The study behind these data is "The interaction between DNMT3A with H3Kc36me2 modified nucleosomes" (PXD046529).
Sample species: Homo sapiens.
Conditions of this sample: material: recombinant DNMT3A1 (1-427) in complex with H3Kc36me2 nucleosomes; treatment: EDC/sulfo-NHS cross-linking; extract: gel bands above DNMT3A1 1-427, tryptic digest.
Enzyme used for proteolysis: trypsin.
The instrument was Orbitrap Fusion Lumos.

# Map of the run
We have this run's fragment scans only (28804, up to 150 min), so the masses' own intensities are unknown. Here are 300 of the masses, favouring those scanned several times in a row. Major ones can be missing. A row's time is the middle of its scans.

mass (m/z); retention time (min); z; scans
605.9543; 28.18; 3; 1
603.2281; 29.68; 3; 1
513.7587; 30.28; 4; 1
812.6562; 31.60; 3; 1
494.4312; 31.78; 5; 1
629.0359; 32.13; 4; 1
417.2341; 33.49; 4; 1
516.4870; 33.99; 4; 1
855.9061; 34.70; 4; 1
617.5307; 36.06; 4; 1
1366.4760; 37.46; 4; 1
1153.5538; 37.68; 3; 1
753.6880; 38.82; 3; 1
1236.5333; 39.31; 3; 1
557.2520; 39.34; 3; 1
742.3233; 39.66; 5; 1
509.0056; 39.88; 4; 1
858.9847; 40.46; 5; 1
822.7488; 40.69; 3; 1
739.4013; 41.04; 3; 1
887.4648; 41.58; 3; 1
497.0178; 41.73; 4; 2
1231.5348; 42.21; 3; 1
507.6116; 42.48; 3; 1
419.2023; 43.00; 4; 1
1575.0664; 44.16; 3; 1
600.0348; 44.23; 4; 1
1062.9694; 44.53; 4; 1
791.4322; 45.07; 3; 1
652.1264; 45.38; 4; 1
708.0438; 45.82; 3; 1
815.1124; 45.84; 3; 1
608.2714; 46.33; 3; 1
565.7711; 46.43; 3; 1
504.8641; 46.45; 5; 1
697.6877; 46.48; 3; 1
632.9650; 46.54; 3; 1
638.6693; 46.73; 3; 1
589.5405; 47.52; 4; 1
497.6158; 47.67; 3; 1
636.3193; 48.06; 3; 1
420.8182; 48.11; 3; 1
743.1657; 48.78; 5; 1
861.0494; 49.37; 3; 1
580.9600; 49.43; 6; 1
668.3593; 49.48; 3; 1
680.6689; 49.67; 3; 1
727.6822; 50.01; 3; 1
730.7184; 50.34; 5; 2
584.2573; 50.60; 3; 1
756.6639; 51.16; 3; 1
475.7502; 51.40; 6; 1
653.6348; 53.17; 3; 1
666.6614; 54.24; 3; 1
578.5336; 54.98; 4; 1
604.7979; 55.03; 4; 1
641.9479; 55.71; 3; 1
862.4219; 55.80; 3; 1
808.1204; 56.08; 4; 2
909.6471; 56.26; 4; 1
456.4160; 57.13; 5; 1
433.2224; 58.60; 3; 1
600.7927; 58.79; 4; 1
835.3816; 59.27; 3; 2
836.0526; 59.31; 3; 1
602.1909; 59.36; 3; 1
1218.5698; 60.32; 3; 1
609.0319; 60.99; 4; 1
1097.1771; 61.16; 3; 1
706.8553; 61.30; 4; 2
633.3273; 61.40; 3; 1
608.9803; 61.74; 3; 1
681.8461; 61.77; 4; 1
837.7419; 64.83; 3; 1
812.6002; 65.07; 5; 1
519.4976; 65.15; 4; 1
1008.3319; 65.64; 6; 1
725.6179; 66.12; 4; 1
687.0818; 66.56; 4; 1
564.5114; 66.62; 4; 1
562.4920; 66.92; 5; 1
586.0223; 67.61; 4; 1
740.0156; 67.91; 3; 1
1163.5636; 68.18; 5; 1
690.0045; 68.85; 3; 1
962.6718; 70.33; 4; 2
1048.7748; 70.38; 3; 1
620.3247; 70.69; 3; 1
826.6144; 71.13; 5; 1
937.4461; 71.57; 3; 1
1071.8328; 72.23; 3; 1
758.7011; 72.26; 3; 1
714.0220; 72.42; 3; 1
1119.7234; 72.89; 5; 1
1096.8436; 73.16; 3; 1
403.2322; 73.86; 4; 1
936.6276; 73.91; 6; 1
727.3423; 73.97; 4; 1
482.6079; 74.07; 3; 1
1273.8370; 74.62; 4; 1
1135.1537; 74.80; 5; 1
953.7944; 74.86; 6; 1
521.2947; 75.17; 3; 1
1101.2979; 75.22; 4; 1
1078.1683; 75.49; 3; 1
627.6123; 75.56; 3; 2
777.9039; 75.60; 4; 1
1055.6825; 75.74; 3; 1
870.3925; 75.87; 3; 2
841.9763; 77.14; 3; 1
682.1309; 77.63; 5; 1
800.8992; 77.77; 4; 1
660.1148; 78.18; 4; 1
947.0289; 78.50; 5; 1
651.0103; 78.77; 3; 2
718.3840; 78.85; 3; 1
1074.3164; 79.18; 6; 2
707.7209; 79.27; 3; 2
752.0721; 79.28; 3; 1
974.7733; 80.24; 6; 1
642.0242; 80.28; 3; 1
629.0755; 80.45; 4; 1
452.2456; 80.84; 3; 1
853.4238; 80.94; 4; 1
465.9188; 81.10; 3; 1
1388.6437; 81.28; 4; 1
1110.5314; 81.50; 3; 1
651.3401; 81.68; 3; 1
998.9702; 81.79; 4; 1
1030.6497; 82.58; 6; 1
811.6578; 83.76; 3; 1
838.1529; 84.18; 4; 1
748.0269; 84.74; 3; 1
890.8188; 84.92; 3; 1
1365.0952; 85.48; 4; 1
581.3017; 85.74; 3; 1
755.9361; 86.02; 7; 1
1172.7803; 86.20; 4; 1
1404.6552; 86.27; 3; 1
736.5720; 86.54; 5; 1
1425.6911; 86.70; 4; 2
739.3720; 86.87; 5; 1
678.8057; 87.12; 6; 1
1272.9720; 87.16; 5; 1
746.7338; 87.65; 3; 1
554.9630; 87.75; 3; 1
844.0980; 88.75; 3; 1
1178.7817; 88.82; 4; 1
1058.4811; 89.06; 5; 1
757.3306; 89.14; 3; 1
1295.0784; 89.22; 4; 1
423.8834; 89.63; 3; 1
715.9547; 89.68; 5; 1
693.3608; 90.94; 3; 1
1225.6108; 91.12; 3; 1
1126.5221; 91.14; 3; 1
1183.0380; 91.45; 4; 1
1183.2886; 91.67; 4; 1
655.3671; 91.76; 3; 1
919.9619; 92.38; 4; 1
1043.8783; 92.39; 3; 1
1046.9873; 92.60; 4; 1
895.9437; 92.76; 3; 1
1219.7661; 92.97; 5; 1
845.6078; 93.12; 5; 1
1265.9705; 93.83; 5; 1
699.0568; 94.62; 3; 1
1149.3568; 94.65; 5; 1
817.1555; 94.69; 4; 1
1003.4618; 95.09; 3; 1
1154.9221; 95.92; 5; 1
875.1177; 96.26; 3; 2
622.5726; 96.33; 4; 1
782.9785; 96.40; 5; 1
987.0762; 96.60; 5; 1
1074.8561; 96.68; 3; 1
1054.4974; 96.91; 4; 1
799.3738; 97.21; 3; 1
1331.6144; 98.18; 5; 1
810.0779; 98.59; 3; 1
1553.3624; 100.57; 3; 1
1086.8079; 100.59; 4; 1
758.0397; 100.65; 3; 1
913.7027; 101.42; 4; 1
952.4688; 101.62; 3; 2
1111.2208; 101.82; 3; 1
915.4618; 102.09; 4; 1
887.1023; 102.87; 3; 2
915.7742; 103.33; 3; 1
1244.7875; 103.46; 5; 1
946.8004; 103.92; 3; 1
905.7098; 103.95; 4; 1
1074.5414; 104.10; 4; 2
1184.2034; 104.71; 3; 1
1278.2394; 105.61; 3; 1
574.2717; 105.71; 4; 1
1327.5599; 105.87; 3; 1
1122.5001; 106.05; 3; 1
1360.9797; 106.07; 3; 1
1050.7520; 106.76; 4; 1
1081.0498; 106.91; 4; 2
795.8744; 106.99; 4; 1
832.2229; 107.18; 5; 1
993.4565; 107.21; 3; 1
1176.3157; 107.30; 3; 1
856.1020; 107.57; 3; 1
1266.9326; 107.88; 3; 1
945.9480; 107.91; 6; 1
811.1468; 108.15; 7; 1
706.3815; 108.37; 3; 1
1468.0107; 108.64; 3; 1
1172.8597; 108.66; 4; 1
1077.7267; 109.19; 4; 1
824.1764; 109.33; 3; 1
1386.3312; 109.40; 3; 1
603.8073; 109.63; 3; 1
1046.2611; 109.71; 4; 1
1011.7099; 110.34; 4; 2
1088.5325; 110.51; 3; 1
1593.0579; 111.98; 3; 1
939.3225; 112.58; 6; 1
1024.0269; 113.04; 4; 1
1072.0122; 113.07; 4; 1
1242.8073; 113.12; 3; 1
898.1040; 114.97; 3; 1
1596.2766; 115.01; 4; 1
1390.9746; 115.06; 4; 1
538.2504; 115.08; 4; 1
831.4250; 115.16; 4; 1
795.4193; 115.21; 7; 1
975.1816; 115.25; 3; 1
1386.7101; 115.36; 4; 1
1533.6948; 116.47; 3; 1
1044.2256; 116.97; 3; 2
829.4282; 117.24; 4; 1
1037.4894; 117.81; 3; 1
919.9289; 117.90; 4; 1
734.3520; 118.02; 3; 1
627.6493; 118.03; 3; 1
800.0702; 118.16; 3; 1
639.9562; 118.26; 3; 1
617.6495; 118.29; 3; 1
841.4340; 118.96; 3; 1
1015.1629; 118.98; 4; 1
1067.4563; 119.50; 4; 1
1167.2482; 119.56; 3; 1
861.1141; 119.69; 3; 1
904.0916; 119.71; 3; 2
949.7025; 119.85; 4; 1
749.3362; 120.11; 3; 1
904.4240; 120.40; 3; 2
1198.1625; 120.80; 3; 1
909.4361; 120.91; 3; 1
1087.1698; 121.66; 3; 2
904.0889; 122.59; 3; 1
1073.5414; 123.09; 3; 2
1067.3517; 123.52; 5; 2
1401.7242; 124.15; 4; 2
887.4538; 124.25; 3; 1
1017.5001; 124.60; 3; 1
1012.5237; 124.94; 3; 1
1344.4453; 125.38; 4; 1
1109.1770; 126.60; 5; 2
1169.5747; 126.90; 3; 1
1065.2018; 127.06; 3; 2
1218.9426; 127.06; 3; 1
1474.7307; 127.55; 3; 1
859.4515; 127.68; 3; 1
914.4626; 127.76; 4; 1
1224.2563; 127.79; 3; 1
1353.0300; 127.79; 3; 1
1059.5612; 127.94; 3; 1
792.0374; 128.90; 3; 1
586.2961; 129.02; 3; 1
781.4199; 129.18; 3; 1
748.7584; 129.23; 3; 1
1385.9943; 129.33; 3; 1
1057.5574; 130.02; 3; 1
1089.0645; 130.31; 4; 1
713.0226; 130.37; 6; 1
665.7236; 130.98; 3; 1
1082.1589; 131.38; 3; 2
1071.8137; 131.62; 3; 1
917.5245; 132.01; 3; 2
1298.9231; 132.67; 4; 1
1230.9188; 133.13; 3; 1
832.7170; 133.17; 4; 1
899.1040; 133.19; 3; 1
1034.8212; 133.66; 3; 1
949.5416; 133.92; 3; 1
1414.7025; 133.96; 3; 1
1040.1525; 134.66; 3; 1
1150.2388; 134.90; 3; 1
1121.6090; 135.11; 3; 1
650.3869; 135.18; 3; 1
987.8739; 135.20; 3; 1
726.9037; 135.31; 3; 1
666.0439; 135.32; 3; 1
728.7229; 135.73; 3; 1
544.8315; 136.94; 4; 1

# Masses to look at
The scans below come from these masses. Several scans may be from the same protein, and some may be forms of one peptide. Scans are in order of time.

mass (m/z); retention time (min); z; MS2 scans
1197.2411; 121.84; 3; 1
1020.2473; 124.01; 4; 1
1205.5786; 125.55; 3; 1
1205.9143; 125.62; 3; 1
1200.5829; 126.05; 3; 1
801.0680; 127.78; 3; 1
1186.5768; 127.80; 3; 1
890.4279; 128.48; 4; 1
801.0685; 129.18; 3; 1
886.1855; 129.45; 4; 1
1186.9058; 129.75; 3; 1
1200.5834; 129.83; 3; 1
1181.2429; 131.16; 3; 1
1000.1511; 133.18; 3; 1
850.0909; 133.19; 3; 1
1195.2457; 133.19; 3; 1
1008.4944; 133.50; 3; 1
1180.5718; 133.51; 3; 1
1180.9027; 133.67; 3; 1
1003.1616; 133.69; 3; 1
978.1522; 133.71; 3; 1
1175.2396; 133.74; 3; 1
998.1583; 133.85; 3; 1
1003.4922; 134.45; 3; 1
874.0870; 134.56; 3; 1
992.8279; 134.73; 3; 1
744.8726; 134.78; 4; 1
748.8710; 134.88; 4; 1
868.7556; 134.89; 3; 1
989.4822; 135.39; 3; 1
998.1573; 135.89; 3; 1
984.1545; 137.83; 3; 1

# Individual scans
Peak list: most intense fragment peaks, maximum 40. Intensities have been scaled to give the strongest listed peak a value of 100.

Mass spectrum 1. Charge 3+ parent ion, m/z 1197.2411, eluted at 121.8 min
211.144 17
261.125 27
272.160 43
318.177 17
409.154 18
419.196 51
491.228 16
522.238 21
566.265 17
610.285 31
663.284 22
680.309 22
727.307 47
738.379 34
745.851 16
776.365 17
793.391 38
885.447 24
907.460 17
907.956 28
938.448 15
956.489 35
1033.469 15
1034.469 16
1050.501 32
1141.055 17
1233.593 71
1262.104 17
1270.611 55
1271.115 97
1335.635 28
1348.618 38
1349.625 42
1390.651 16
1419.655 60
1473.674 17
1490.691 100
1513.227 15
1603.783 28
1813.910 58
What each peak is:
int. PL	211.14
int. LM(+15.99)	261.13
b3	272.16
y3	318.18
int. M(+15.99)FN	409.15
b4	419.20
int. LM(+15.99)FN	522.24
b5	566.27
y5	610.29
b6-NH3	663.28
b6	680.31
int. PYFTW(+31.99)	727.31
y6	738.38
y14++	745.85
b7-NH3	776.37
b7	793.39
y7	885.45
y17++	907.46
y17++ M+1	907.96
y8	956.49
b9-NH3	1033.47
b9-NH3 M+1	1034.47
b9	1050.50
y11	1233.59
y22-NH3++	1262.10
y22++	1270.61
y22++ M+1	1271.12
y12	1348.62
y12 M+1	1349.63
y24-NH3++	1390.65
y13	1419.66
y14-NH3	1473.67
y14	1490.69
y15	1603.78
y17	1813.91
Peptide matches: {"SALM(+15.99)FNLQEPYFTW(+31.99)PLIAADGGYAFKYENGK": 0.85}

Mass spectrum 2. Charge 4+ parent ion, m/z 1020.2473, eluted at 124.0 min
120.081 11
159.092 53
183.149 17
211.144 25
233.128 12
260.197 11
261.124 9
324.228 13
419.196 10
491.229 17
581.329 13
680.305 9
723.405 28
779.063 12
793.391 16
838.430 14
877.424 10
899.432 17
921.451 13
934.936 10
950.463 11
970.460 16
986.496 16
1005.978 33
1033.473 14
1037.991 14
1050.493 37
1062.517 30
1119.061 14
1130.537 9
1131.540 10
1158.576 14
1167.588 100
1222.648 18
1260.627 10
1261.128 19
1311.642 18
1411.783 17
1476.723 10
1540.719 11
Relative to scan 1, the neutral mass is about 488.26 Da heavier. The peaks in common include scan 1's b4, b6, b7 and b9.
What each peak is:
immonium F	120.08
immonium W	159.09
int. PL-CO	183.15
int. PL	211.14
int. PY-CO	233.13
y2	260.20
int. PY	261.12
int. PLI	324.23
b4	419.20
int. PLIAAD	581.33
b6	680.31
y6	723.41
b7	793.39
y7	838.43
y15++	877.42
b8	921.45
y16++	934.94
y17++	970.46
b9-CH4SO	986.50
y18++	1005.98
b9-NH3	1033.47
b9	1050.49
y19++	1062.52
y20++	1119.06
y9	1130.54
y9 M+1	1131.54
y21-H2O++	1158.58
y21++	1167.59
y22++	1260.63
y22++ M+1	1261.13
b13-H2O	1540.72
Peptide matches: {"SALM(+15.99)FNLQEPYFTWPLIAADGGYAFKYEN(+0.98)GKYDIK": 0.98}

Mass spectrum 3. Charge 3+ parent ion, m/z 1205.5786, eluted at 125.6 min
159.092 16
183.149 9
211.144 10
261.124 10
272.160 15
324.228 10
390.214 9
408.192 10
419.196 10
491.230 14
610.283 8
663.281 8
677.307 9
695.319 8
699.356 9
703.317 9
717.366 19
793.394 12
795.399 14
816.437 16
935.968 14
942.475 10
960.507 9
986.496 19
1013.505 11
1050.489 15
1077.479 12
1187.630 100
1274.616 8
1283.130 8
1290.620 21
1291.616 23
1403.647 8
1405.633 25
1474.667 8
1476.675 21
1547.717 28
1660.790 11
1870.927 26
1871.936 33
What each peak is:
immonium W	159.09
int. PL-CO	183.15
int. PL	211.14
int. PY	261.12
b3	272.16
int. PLI	324.23
int. LM(+15.99)F	408.19
b4	419.20
y5	610.28
b6-NH3	663.28
int. PYFTW	695.32
y12++	703.32
b7	793.39
y6	795.40
y17++	935.97
y7	942.48
b9-CH4SO	986.50
y8	1013.51
b9	1050.49
y22-NH3++	1274.62
y22++	1283.13
y11	1290.62
y11 M+1	1291.62
y12	1405.63
y13	1476.68
y14	1547.72
y15	1660.79
y17	1870.93
y17 M+1	1871.94
Peptide matches: {"SALM(+15.99)FNLQEPYFTWPLIAADGGYAFK(+57.02)YENGK": 0.40}

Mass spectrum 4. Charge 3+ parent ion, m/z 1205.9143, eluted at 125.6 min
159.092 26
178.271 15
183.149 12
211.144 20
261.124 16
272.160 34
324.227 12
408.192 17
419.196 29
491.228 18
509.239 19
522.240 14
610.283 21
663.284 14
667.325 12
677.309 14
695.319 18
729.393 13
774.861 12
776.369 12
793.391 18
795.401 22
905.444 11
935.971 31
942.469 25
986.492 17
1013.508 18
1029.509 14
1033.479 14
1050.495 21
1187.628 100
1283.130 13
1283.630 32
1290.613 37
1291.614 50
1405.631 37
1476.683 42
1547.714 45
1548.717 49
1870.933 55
What each peak is:
immonium W	159.09
b3	272.16
int. PLI	324.23
int. PYF	408.19
b4	419.20
int. PYFT	509.24
int. LM(+15.99)FN	522.24
y5	610.28
b6-NH3	663.28
int. PYFTW	695.32
b7-CH4SO	729.39
y14++	774.86
b7-NH3	776.37
b7	793.39
b9-CH4SO	986.49
y18++	1029.51
b9-NH3	1033.48
b9	1050.50
y22++	1283.63
y11	1291.61
y14	1548.72
Peptide matches: {"SALM(+15.99)FNLQEPYFTWPLIAADGGYAFK(+58.01)YENGK": 0.35}

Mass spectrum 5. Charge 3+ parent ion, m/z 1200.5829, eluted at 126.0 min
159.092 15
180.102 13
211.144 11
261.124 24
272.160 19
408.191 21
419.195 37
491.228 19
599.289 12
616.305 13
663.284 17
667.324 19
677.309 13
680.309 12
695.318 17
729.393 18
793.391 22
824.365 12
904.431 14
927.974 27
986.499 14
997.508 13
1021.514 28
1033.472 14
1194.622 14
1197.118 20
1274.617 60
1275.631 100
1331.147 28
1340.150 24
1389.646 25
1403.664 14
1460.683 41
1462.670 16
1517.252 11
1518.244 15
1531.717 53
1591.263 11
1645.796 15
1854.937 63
What each peak is: none
Peptide matches: no confident match

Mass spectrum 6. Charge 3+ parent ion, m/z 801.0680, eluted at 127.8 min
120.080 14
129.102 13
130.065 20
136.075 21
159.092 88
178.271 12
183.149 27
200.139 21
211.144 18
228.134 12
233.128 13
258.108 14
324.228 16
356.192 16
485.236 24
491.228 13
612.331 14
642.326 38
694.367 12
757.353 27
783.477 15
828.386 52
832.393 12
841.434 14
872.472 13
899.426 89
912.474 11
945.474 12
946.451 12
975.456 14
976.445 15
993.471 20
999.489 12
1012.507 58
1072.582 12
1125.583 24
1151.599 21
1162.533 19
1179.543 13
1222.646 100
What each peak is:
immonium F	120.08
y1-H2O	129.10
immonium Y	136.08
immonium W	159.09
int. PL-CO	183.15
a2	200.14
int. PL	211.14
b2	228.13
int. QE	258.11
int. PLI	324.23
b3	356.19
b4	485.24
y6	642.33
y7	757.35
y8	828.39
y9	899.43
b8-H2O	975.46
b8-NH3	976.45
b8	993.47
y10	1012.51
y11	1125.58
b9-NH3	1162.53
b9	1179.54
y12	1222.65
Peptide matches: {"NLQEPYFTWPLIAADGGYAFK": 0.99}

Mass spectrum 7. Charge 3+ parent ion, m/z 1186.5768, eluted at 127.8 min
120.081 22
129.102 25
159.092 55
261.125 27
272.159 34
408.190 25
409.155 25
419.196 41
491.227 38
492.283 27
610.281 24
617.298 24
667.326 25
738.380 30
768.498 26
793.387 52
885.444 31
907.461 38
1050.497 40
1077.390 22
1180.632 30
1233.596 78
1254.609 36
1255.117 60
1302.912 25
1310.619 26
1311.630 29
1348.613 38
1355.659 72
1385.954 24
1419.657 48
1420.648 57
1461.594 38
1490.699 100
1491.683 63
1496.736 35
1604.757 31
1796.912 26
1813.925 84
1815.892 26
Relative to scan 1, the neutral mass is about 31.99 Da lighter. Shared peaks include that scan's y6, y7, y11, y12, y13, y14, y17 and y17++. Moved by the same mass, divided by the ion's charge: scan 1's y22++ to 1254.61.
What each peak is:
immonium F	120.08
y1-H2O	129.10
immonium W	159.09
int. LM(+15.99)	261.13
b3	272.16
int. PYF	408.19
int. M(+15.99)FN	409.16
b4	419.20
y5	610.28
y11++	617.30
y6	738.38
b7	793.39
y7	885.44
y17++	907.46
b9	1050.50
y11	1233.60
y22++	1254.61
y22++ M+1	1255.12
b11	1310.62
b11 M+1	1311.63
y12	1348.61
y13	1419.66
y13 M+1	1420.65
y14	1490.70
y26++	1496.74
y17-NH3	1796.91
y17	1813.93
Peptide matches: {"SALM(+15.99)FNLQEPYFTWPLIAADGGYAFKYENGK": 0.90}

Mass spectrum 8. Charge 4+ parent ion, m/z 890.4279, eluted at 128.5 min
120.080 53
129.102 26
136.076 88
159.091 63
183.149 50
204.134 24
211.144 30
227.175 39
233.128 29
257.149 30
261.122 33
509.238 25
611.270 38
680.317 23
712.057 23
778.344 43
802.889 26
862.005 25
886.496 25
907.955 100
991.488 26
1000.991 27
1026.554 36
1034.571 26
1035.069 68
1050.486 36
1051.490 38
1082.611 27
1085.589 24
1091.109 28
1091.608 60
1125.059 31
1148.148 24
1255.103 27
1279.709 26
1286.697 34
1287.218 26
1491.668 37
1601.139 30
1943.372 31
Relative to scan 7, the neutral mass is about 0.97 Da heavier. The peaks in common include that scan's b9. Moved by the same mass, divided by the ion's charge: that scan's y5 to 611.27, y14 to 1491.67, y17++ to 907.96, y22++ to 1255.10.
What each peak is:
immonium F	120.08
y1-H2O	129.10
immonium Y	136.08
immonium W	159.09
y2	204.13
int. PYFT	509.24
y5	611.27
b6	680.32
y15++	802.89
y17++	907.96
y18++	1000.99
b9	1050.49
b9 M+1	1051.49
y20++	1125.06
y22++	1255.10
y14	1491.67
Peptide matches: {"SALM(+15.99)FNLQEPYFTWPLIAADGGYAFKYEN(+0.98)GK": 0.85}

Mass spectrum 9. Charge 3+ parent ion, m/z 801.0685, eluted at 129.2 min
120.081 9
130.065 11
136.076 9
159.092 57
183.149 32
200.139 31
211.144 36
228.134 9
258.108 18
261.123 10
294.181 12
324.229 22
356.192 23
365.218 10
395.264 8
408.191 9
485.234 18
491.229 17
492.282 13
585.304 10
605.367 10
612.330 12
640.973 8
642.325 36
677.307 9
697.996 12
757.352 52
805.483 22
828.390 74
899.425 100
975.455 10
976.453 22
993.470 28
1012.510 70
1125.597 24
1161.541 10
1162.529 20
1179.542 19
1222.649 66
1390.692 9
Same precursor as scan 6. Recurring here: that scan's b9, y6, y7, y8, y9, y10, y11 and y12.
What each peak is:
immonium F	120.08
immonium Y	136.08
immonium W	159.09
int. PL-CO	183.15
a2	200.14
int. PL	211.14
b2	228.13
int. QE	258.11
int. PY	261.12
y2	294.18
int. PLI	324.23
b3	356.19
y3	365.22
int. PLIA	395.26
int. PYF	408.19
b4	485.23
y5	585.30
y6	642.33
y7	757.35
y8	828.39
y9	899.43
b8-H2O	975.46
b8	993.47
y10	1012.51
y11	1125.60
b9-H2O	1161.54
b9-NH3	1162.53
b9	1179.54
y12	1222.65
Peptide matches: {"NLQEPYFTWPLIAADGGYAFK": 0.99}

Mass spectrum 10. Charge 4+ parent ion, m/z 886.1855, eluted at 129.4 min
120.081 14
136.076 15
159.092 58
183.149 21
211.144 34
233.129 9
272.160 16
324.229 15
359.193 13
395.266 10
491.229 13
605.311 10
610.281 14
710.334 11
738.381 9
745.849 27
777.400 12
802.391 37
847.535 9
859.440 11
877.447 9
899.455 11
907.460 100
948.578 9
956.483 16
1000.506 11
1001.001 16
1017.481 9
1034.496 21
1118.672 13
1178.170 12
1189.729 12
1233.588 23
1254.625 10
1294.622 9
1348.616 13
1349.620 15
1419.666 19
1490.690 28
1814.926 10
Compared with scan 7, this peptide measures about 16.00 Da lighter. Recurring here: scan 7's y5, y6, y11, y12, y13, y14, y17++ and y22++. Shifted by that mass: that scan's b7 to 777.40, b9 to 1034.50, b11 to 1294.62.
What each peak is:
immonium F	120.08
immonium Y	136.08
immonium W	159.09
int. PL-CO	183.15
int. PL	211.14
b3	272.16
int. PLI	324.23
int. PLIA	395.27
y17+++	605.31
y5	610.28
y13++	710.33
y6	738.38
y14++	745.85
b7	777.40
y15++	802.39
y17++	907.46
y8	956.48
y18++	1000.51
y18++ M+1	1001.00
b9-NH3	1017.48
b9	1034.50
y11	1233.59
y22++	1254.63
b11	1294.62
y12	1348.62
y12 M+1	1349.62
y13	1419.67
y14	1490.69
Peptide matches: {"SALMFNLQEPYFTWPLIAADGGYAFKYENGK": 0.90}

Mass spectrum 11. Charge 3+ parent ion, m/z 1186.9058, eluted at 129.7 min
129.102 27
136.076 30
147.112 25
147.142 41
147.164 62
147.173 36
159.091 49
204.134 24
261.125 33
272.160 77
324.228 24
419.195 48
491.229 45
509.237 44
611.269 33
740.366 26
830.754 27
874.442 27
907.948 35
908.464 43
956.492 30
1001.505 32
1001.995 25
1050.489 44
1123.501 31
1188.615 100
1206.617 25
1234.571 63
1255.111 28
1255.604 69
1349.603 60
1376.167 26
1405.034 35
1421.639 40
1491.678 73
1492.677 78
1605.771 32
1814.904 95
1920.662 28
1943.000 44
Same neutral mass as scan 8, in a different charge state. Shared peaks include that scan's b9, y2, y5, y14, y17++ and y22++.
What each peak is:
y1-H2O	129.10
immonium Y	136.08
y1	147.11
immonium W	159.09
y2	204.13
b3	272.16
int. PLI	324.23
b4	419.20
int. PYFT	509.24
y5	611.27
y17++	907.95
b9	1050.49
y11	1234.57
y22++	1255.11
y22++ M+1	1255.60
y12	1349.60
y14	1491.68
y14 M+1	1492.68
y17	1814.90
Peptide matches: {"SALM(+15.99)FNLQEPYFTWPLIAADGGYAFKYEN(+0.98)GK": 0.85}

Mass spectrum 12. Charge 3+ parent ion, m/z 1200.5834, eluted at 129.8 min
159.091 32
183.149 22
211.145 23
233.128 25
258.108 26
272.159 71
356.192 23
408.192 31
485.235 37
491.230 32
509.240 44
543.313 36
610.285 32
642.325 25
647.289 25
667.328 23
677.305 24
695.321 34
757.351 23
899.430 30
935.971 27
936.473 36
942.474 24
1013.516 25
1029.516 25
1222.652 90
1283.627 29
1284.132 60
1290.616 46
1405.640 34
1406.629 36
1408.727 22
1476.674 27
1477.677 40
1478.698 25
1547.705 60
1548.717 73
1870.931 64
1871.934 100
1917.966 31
What each peak is:
immonium W	159.09
int. AAD	258.11
b3	272.16
y5	610.29
b6-NH3	647.29
y12-NH3++	695.32
y17++	936.47
y18++	1029.52
y22++	1283.63
y22++ M+1	1284.13
y12	1406.63
y13	1477.68
y14	1548.72
y17	1871.93
Peptide matches: {"SALMFNLQEPYFTWPLIAADGGYAFK(+58.01)YENGK": 0.35}

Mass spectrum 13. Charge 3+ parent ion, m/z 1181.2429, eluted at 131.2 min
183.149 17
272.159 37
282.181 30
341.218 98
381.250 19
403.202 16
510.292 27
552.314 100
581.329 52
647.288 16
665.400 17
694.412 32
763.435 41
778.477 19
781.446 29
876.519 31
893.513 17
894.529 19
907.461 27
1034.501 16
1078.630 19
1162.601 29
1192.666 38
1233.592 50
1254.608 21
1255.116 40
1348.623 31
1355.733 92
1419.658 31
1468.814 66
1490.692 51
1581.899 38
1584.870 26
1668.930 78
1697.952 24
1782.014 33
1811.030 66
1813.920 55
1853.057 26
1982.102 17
Same neutral mass as scan 10, at another charge, but 2 min later. The peaks in common include that scan's b3, b9, y11, y12, y13, y14, y17++ and y22++.
What each peak is:
b3	272.16
b4	403.20
int. PLIAAD	581.33
b6-NH3	647.29
y17++	907.46
b9	1034.50
y11	1233.59
y22++	1254.61
y22++ M+1	1255.12
y12	1348.62
y13	1419.66
y14	1490.69
y17	1813.92
Peptide matches: {"SALMFNLQEPYFTWPLIAADGGYAFKYENGK": 0.90}

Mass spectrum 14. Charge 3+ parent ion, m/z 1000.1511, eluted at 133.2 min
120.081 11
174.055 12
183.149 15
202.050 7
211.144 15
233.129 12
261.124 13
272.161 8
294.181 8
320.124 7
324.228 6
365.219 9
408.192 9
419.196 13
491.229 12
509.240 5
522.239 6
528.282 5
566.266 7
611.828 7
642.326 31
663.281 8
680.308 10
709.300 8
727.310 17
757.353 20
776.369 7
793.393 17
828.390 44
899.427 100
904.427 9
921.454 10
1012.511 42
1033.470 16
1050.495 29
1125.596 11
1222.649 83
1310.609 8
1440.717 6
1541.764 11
Relative to scan 1, the neutral mass is about 591.27 Da lighter. Recurring here: scan 1's b3, b4, b5, b6, b7 and b9. Moved by the same mass: that scan's y7 to 294.18 (y2 here), y8 to 365.22 (y3 here), y11 to 642.33 (y6 here), y12 to 757.35 (y7 here), y13 to 828.39 (y8 here).
What each peak is:
immonium F	120.08
int. PL-CO	183.15
int. PL	211.14
int. PY-CO	233.13
int. PY	261.12
b3	272.16
y2	294.18
int. TW(+31.99)	320.12
int. PLI	324.23
y3	365.22
int. LM(+15.99)F	408.19
b4	419.20
int. PYFT	509.24
int. LM(+15.99)FN	522.24
y4	528.28
b5	566.27
y12++	611.83
y6	642.33
b6-NH3	663.28
b6	680.31
int. PYFTW(+31.99)	727.31
y7	757.35
b7-NH3	776.37
b7	793.39
y8	828.39
y9	899.43
b8-NH3	904.43
b8	921.45
y10	1012.51
b9-NH3	1033.47
b9	1050.50
y11	1125.60
y12	1222.65
b11	1310.61
y13	1440.72
y14	1541.76
Peptide matches: {"SALM(+15.99)FNLQEPYFTW(+31.99)PLIAADGGYAFK": 0.90}

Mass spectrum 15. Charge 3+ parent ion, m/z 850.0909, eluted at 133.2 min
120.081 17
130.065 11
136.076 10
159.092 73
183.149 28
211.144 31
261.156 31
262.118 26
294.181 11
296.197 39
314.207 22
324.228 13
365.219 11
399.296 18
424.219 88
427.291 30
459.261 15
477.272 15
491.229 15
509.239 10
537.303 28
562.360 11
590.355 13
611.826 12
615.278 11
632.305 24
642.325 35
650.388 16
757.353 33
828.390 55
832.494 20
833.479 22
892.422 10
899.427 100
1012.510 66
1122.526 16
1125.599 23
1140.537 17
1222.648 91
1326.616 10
Compared with scan 9, the neutral mass is about 147.07 Da heavier. Recurring here: scan 9's y3, y6, y7, y8, y9, y10, y11 and y12. Moved by the same mass: scan 9's b4 to 632.31 (b5 here), b8 to 1140.54 (b9 here), b9 to 1326.62 (b10 here).
What each peak is:
immonium F	120.08
immonium Y	136.08
immonium W	159.09
int. PL-CO	183.15
int. PL	211.14
b2	262.12
y2	294.18
int. PLI	324.23
y3	365.22
int. PYFT	509.24
y12++	611.83
b5-NH3	615.28
b5	632.31
y6	642.33
y7	757.35
y8	828.39
b7	892.42
y9	899.43
y10	1012.51
b9-H2O	1122.53
y11	1125.60
b9	1140.54
y12	1222.65
b10	1326.62
Peptide matches: {"FNLQEPYFTWPLIAADGGYAFK": 0.99}

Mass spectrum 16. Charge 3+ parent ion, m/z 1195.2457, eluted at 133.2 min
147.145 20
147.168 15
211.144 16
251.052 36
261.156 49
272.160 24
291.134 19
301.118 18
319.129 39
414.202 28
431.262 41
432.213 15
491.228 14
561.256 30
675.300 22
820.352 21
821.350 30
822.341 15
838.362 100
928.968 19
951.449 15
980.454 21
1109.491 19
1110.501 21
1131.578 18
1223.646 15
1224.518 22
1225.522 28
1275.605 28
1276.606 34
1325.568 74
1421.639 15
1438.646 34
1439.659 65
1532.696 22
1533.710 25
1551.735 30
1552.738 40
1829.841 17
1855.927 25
What each peak is: none
Peptide matches: unassigned

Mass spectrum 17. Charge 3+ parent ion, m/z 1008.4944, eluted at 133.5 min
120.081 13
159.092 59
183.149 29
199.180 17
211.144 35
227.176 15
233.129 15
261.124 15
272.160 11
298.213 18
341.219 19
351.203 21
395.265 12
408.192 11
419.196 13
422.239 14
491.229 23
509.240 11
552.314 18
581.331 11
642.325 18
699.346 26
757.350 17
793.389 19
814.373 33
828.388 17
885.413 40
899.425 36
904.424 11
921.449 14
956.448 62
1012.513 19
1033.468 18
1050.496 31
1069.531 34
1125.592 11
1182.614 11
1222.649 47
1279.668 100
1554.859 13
What each peak is: none
Peptide matches: unassigned

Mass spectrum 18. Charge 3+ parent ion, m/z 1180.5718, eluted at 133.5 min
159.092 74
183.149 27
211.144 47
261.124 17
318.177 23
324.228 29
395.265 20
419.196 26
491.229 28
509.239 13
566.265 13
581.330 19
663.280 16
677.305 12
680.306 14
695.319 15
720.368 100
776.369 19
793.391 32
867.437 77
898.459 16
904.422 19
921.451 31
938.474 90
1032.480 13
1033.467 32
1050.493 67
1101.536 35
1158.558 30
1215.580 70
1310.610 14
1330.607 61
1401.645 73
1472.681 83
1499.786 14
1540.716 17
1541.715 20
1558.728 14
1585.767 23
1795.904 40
What each peak is: none
Peptide matches: no peptide assigned

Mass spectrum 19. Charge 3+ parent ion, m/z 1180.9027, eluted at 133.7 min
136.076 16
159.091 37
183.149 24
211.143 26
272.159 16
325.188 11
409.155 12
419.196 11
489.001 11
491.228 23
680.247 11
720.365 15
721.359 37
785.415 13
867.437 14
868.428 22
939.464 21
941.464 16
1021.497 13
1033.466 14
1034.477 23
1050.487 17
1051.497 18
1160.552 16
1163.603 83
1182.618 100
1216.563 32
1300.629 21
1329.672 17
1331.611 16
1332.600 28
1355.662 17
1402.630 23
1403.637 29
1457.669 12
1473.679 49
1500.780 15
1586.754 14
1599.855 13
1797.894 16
What each peak is: none
Peptide matches: unassigned

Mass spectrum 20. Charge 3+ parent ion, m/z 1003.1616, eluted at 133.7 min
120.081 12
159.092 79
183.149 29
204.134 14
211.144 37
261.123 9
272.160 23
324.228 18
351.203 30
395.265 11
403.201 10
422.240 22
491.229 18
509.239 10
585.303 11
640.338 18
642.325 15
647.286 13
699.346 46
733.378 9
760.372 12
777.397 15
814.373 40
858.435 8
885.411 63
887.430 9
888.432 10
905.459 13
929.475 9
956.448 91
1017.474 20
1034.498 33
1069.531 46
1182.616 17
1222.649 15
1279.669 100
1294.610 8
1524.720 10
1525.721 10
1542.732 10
What each peak is: none
Peptide matches: unassigned

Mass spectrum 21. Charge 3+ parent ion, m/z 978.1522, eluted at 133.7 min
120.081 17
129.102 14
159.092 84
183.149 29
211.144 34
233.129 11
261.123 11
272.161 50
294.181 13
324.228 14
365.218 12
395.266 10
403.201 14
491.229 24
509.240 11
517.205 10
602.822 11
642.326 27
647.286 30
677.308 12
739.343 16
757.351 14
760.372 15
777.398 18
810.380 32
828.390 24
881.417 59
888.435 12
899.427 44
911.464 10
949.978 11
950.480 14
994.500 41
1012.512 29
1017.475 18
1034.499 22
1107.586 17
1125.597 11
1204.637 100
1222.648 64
What each peak is: none
Peptide matches: unknown

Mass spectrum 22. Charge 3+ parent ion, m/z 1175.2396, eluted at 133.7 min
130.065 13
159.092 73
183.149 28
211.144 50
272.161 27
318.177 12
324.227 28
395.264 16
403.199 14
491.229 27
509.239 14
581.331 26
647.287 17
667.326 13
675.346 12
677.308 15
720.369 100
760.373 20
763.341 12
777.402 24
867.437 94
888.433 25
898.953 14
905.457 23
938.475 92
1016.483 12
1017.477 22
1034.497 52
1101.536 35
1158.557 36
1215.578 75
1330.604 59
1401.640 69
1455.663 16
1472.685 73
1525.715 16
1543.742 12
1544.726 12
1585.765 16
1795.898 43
What each peak is: none
Peptide matches: no confident match

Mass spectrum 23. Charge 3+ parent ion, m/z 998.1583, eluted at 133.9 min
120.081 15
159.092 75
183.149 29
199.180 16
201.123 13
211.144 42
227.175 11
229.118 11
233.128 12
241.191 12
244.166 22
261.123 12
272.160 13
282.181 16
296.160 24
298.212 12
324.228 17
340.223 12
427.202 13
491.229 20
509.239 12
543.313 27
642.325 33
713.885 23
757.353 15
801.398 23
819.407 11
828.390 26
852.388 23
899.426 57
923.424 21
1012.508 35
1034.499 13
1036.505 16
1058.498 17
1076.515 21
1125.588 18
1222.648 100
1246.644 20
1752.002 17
What each peak is: none
Peptide matches: not identified

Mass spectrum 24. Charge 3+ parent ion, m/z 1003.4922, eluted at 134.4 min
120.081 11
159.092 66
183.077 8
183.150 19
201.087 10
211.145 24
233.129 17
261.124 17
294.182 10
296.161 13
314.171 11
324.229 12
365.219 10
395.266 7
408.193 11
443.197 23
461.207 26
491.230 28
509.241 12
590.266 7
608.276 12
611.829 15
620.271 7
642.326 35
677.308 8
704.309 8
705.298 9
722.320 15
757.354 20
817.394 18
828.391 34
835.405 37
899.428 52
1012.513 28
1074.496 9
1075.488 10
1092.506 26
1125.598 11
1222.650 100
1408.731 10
Relative to scan 14, the neutral mass is about 10.02 Da heavier. Recurring here: that scan's y6, y7, y8, y9, y10, y11, y12 and y12++.
What each peak is:
immonium F	120.08
immonium W	159.09
b2-H2O	183.08
int. PL-CO	183.15
b2	201.09
int. PL	211.15
int. PY-CO	233.13
int. PY	261.12
y2	294.18
b3-H2O	296.16
b3	314.17
int. PLI	324.23
y3	365.22
int. PLIA	395.27
int. PYF	408.19
b4-H2O	443.20
b4	461.21
int. PYFT	509.24
b5-H2O	590.27
b5	608.28
y12++	611.83
y6	642.33
b6-H2O	704.31
b6-NH3	705.30
b6	722.32
y7	757.35
b7-H2O	817.39
y8	828.39
b7	835.41
y9	899.43
y10	1012.51
b9-H2O	1074.50
b9-NH3	1075.49
b9	1092.51
y11	1125.60
y12	1222.65
y13	1408.73
Peptide matches: {"(+42.01)-SALM(+15.99)FNLQEPYFTWPLIAADGGYAFK": 0.85}

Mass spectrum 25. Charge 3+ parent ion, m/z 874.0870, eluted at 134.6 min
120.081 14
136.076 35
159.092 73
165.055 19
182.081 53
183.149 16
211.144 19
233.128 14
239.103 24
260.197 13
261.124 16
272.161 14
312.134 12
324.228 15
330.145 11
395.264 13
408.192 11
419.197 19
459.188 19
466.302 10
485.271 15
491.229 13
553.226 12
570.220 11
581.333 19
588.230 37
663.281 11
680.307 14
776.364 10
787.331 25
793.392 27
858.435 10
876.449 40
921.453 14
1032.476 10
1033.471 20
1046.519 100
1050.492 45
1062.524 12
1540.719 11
Compared with scan 7, the neutral mass is about 937.47 Da lighter. The peaks in common include scan 7's b3, b4, b7 and b9. Moved by the same mass: that scan's y14 to 553.23 (y6 here), y17 to 876.45 (y9 here).
What each peak is:
immonium F	120.08
immonium Y	136.08
immonium W	159.09
y1	182.08
int. PL-CO	183.15
int. PL	211.14
int. PY-CO	233.13
y2	239.10
int. PY	261.12
b3	272.16
int. PLI	324.23
int. PLIA	395.26
int. PYF	408.19
b4	419.20
int. PLIAA	466.30
y6	553.23
int. PLIAAD	581.33
b6-NH3	663.28
b6	680.31
b7-NH3	776.36
b7	793.39
y9-H2O	858.44
y9	876.45
b8	921.45
b9-H2O	1032.48
b9-NH3	1033.47
b9	1050.49
y10	1062.52
b13-H2O	1540.72
Peptide matches: {"SALM(+15.99)FNLQEPYFTWPLIAADGGY": 0.99}

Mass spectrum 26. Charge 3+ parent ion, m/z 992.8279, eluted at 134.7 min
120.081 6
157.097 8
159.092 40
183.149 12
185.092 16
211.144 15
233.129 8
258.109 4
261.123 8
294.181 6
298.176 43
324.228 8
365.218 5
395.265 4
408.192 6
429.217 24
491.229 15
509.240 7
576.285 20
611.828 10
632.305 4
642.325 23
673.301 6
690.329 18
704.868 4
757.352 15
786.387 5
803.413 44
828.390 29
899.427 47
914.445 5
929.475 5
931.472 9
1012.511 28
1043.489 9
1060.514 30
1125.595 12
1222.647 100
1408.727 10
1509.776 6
Compared with scan 15, the neutral mass is about 428.21 Da heavier. Recurring here: that scan's y6, y7, y8, y9, y10, y11, y12 and y12++. Shifted by that mass: that scan's b2 to 690.33 (b6 here), b5 to 1060.51 (b9 here).
What each peak is:
immonium F	120.08
a2	157.10
immonium W	159.09
int. PL-CO	183.15
b2	185.09
int. PL	211.14
int. PY-CO	233.13
int. QE	258.11
int. PY	261.12
y2	294.18
b3	298.18
int. PLI	324.23
y3	365.22
int. PLIA	395.27
int. PYF	408.19
b4	429.22
int. PYFT	509.24
b5	576.29
y12++	611.83
y6	642.33
b6-NH3	673.30
b6	690.33
y13++	704.87
y7	757.35
b7-NH3	786.39
b7	803.41
y8	828.39
y9	899.43
b8-NH3	914.45
b8	931.47
y10	1012.51
b9-NH3	1043.49
b9	1060.51
y11	1125.60
y12	1222.65
y13	1408.73
y14	1509.78
Peptide matches: {"(+26.02)-SALMFNLQEPYFTWPLIAADGGYAFK": 0.85}

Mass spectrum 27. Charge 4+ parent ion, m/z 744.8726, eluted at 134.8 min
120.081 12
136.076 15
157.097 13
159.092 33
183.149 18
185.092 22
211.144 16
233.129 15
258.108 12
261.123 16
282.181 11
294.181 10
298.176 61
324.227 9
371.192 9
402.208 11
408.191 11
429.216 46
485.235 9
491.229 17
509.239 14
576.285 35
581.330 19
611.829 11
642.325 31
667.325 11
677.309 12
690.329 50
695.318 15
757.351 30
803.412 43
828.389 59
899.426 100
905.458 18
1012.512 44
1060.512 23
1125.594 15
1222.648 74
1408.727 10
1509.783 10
The same neutral mass as scan 26, at another charge and at about the same time. The peaks in common include that scan's y8, y9, y10, y11, y12, y12++, y13 and y14.
What each peak is:
immonium F	120.08
immonium Y	136.08
a2	157.10
immonium W	159.09
int. PL-CO	183.15
b2	185.09
int. PL	211.14
int. PY-CO	233.13
int. QE	258.11
int. PY	261.12
y2	294.18
b3	298.18
int. PLI	324.23
int. LQE	371.19
int. PYF	408.19
b4	429.22
int. NLQE	485.24
int. PYFT	509.24
b5	576.29
int. PLIAAD	581.33
y12++	611.83
y6	642.33
b6	690.33
int. PYFTW	695.32
y7	757.35
b7	803.41
y8	828.39
y9	899.43
y10	1012.51
b9	1060.51
y11	1125.59
y12	1222.65
y13	1408.73
y14	1509.78
Peptide matches: {"(+26.02)-SALMFNLQEPYFTWPLIAADGGYAFK": 0.90}

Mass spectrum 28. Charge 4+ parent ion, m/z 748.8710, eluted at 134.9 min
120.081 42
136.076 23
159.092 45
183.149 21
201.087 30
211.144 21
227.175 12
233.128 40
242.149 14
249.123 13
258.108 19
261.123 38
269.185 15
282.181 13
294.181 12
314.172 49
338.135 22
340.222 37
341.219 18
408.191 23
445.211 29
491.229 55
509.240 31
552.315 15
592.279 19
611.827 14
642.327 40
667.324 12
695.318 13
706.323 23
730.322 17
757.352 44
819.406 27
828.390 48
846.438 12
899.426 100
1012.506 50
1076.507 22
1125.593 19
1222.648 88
Compared with scan 24, this peptide measures about 16.00 Da lighter. The peaks in common include scan 24's y6, y7, y8, y9, y10, y11, y12 and y12++. Shifted by that mass: scan 24's b4 to 445.21, b5 to 592.28, b6 to 706.32, b7 to 819.41, b9 to 1076.51.
What each peak is:
immonium F	120.08
immonium Y	136.08
immonium W	159.09
int. PL-CO	183.15
b2	201.09
int. PL	211.14
int. LI	227.18
int. PY-CO	233.13
int. LQ	242.15
int. FT	249.12
int. QE	258.11
int. PY	261.12
y2	294.18
b3	314.17
int. PYF	408.19
b4	445.21
int. PYFT	509.24
b5	592.28
y12++	611.83
y6	642.33
int. PYFTW	695.32
b6	706.32
y7	757.35
b7	819.41
y8	828.39
y9	899.43
y10	1012.51
b9	1076.51
y11	1125.59
y12	1222.65
Peptide matches: {"(+42.01)-SALMFNLQEPYFTWPLIAADGGYAFK": 0.85}

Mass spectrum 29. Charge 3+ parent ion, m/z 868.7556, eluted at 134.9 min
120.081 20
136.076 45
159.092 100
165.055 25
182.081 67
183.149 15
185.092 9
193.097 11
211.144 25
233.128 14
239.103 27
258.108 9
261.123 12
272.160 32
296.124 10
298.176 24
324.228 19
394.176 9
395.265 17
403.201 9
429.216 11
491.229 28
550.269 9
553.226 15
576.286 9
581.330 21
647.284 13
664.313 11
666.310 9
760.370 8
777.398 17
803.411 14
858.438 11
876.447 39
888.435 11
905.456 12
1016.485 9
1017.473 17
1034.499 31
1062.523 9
Compared with scan 25, this peptide measures about 15.99 Da lighter. Shared peaks include scan 25's b3, y1, y2, y6, y9 and y10. Shifted by that mass: that scan's b4 to 403.20, b6 to 664.31, b7 to 777.40, b8 to 905.46, b9 to 1034.50.
What each peak is:
immonium F	120.08
immonium Y	136.08
immonium W	159.09
y1	182.08
int. PL-CO	183.15
int. PL	211.14
int. PY-CO	233.13
y2	239.10
int. QE	258.11
int. PY	261.12
b3	272.16
y3	296.12
int. PLI	324.23
int. PLIA	395.27
b4	403.20
b5	550.27
y6	553.23
int. PLIAAD	581.33
b6-NH3	647.28
b6	664.31
y7	666.31
b7-NH3	760.37
b7	777.40
y9-H2O	858.44
y9	876.45
b8-NH3	888.44
b8	905.46
b9-H2O	1016.49
b9-NH3	1017.47
b9	1034.50
y10	1062.52
Peptide matches: {"SALMFNLQEPYFTWPLIAADGGY": 0.99}

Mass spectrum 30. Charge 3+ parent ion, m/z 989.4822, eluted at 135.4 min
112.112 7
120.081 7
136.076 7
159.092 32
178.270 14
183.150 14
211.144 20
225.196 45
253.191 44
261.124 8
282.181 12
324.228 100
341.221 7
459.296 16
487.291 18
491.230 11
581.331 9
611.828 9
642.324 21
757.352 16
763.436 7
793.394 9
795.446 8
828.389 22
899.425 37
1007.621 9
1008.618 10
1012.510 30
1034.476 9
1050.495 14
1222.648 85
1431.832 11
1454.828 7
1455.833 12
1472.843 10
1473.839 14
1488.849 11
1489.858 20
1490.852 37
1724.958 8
Relative to scan 14, this peptide measures about 32.01 Da lighter. The peaks in common include that scan's b9, y6, y7, y8, y9, y10, y12 and y12++.
What each peak is:
immonium F	120.08
immonium Y	136.08
immonium W	159.09
int. PLI	324.23
int. PLIAAD	581.33
y12++	611.83
y6	642.32
y7	757.35
b7	793.39
y8	828.39
y9	899.43
y10	1012.51
b9	1050.50
y12	1222.65
Peptide matches: {"SALM(+15.99)FNLQEPYFTWPLIAADGGYAFK": 0.90}

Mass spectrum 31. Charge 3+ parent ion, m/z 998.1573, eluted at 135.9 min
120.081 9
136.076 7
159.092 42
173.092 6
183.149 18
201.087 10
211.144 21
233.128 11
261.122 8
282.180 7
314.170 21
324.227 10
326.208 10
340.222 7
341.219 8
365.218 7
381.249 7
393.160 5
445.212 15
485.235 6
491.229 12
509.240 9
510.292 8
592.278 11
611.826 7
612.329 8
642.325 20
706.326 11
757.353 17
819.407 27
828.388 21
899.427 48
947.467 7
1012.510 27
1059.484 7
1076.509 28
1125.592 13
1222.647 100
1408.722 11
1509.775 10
Same neutral mass as scan 28, at another charge. The peaks in common include scan 28's y6, y7, y8, y9, y10, y11, y12 and y12++.
What each peak is:
immonium F	120.08
immonium Y	136.08
immonium W	159.09
a2	173.09
int. PL-CO	183.15
b2	201.09
int. PL	211.14
int. PY-CO	233.13
int. PY	261.12
b3	314.17
int. PLI	324.23
y3	365.22
int. MFN	393.16
b4	445.21
int. NLQE	485.24
int. PYFT	509.24
b5	592.28
y12++	611.83
y12++ M+1	612.33
y6	642.33
b6	706.33
y7	757.35
b7	819.41
y8	828.39
y9	899.43
b8	947.47
y10	1012.51
b9-NH3	1059.48
b9	1076.51
y11	1125.59
y12	1222.65
y13	1408.72
y14	1509.78
Peptide matches: {"(+42.01)-SALMFNLQEPYFTWPLIAADGGYAFK": 0.85}

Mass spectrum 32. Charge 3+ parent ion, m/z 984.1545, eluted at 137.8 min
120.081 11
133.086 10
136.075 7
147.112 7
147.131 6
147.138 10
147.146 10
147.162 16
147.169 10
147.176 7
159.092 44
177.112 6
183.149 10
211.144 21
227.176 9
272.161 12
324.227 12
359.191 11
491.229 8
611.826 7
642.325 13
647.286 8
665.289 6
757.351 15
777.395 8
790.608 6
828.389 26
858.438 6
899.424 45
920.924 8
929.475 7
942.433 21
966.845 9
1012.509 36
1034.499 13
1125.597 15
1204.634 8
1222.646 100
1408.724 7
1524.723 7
Relative to scan 30, the neutral mass is about 15.98 Da lighter. The peaks in common include that scan's y6, y7, y8, y9, y10, y12 and y12++. Moved by the same mass: that scan's b7 to 777.40, b9 to 1034.50.
What each peak is:
immonium F	120.08
immonium Y	136.08
y1	147.11
immonium W	159.09
int. PL-CO	183.15
int. PL	211.14
int. LI	227.18
b3	272.16
int. PLI	324.23
y12++	611.83
y6	642.33
b6-NH3	647.29
y7	757.35
b7	777.40
y8	828.39
y9	899.42
y10	1012.51
b9	1034.50
y11	1125.60
y12-H2O	1204.63
y12	1222.65
y13	1408.72
b13-H2O	1524.72
Peptide matches: {"SALMFNLQEPYFTWPLIAADGGYAFK": 0.90}

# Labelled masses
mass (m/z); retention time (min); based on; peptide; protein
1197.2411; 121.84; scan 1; SALM(+15.99)FNLQEPYFTW(+31.99)PLIAADGGYAFKYENGK; malE
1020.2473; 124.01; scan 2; SALM(+15.99)FNLQEPYFTWPLIAADGGYAFKYEN(+0.98)GKYDIK; malE
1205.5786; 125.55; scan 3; SALM(+15.99)FNLQEPYFTWPLIAADGGYAFK(+57.02)YENGK (only a guess); malE, if the peptide is right
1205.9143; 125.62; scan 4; SALM(+15.99)FNLQEPYFTWPLIAADGGYAFK(+58.01)YENGK (only a guess); malE, if the peptide is right
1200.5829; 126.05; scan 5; unassigned; -
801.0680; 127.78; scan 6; NLQEPYFTWPLIAADGGYAFK; malE
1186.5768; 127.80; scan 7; SALM(+15.99)FNLQEPYFTWPLIAADGGYAFKYENGK; malE
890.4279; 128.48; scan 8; SALM(+15.99)FNLQEPYFTWPLIAADGGYAFKYEN(+0.98)GK; malE
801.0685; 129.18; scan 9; NLQEPYFTWPLIAADGGYAFK; malE
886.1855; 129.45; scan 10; SALMFNLQEPYFTWPLIAADGGYAFKYENGK; malE
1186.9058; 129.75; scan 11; SALM(+15.99)FNLQEPYFTWPLIAADGGYAFKYEN(+0.98)GK; malE
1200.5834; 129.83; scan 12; SALMFNLQEPYFTWPLIAADGGYAFK(+58.01)YENGK (only a guess); malE, if the peptide is right
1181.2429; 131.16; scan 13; SALMFNLQEPYFTWPLIAADGGYAFKYENGK; malE
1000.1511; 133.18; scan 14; SALM(+15.99)FNLQEPYFTW(+31.99)PLIAADGGYAFK; malE
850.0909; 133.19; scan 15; FNLQEPYFTWPLIAADGGYAFK; malE
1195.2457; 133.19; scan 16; unassigned; -
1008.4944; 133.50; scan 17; unassigned; -
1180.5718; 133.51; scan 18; unassigned; -
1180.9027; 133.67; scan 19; unassigned; -
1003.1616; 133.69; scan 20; unassigned; -
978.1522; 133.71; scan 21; unassigned; -
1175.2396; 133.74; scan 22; unassigned; -
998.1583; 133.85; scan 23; unassigned; -
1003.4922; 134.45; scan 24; (+42.01)-SALM(+15.99)FNLQEPYFTWPLIAADGGYAFK; malE
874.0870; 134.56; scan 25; SALM(+15.99)FNLQEPYFTWPLIAADGGY; malE
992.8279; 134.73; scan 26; (+26.02)-SALMFNLQEPYFTWPLIAADGGYAFK; malE
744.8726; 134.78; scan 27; (+26.02)-SALMFNLQEPYFTWPLIAADGGYAFK; malE
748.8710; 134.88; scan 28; (+42.01)-SALMFNLQEPYFTWPLIAADGGYAFK; malE
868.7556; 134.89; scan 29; SALMFNLQEPYFTWPLIAADGGY; malE
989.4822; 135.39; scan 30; SALM(+15.99)FNLQEPYFTWPLIAADGGYAFK; malE
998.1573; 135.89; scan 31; (+42.01)-SALMFNLQEPYFTWPLIAADGGYAFK; malE
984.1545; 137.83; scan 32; SALMFNLQEPYFTWPLIAADGGYAFK; malE

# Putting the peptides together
- Scans 1, 2, 6, 7, 8, 9, 10, 11, 13, 14, 15, 24, 25, 26, 27, 28, 29, 30, 31 and 32: 6 peptides of Maltose/maltodextrin-binding periplasmic protein (malE, P0AEX9, Escherichia coli). These scans cover residues 171-205 of its 396 residues. Scans 3, 4 and 12 may belong here too.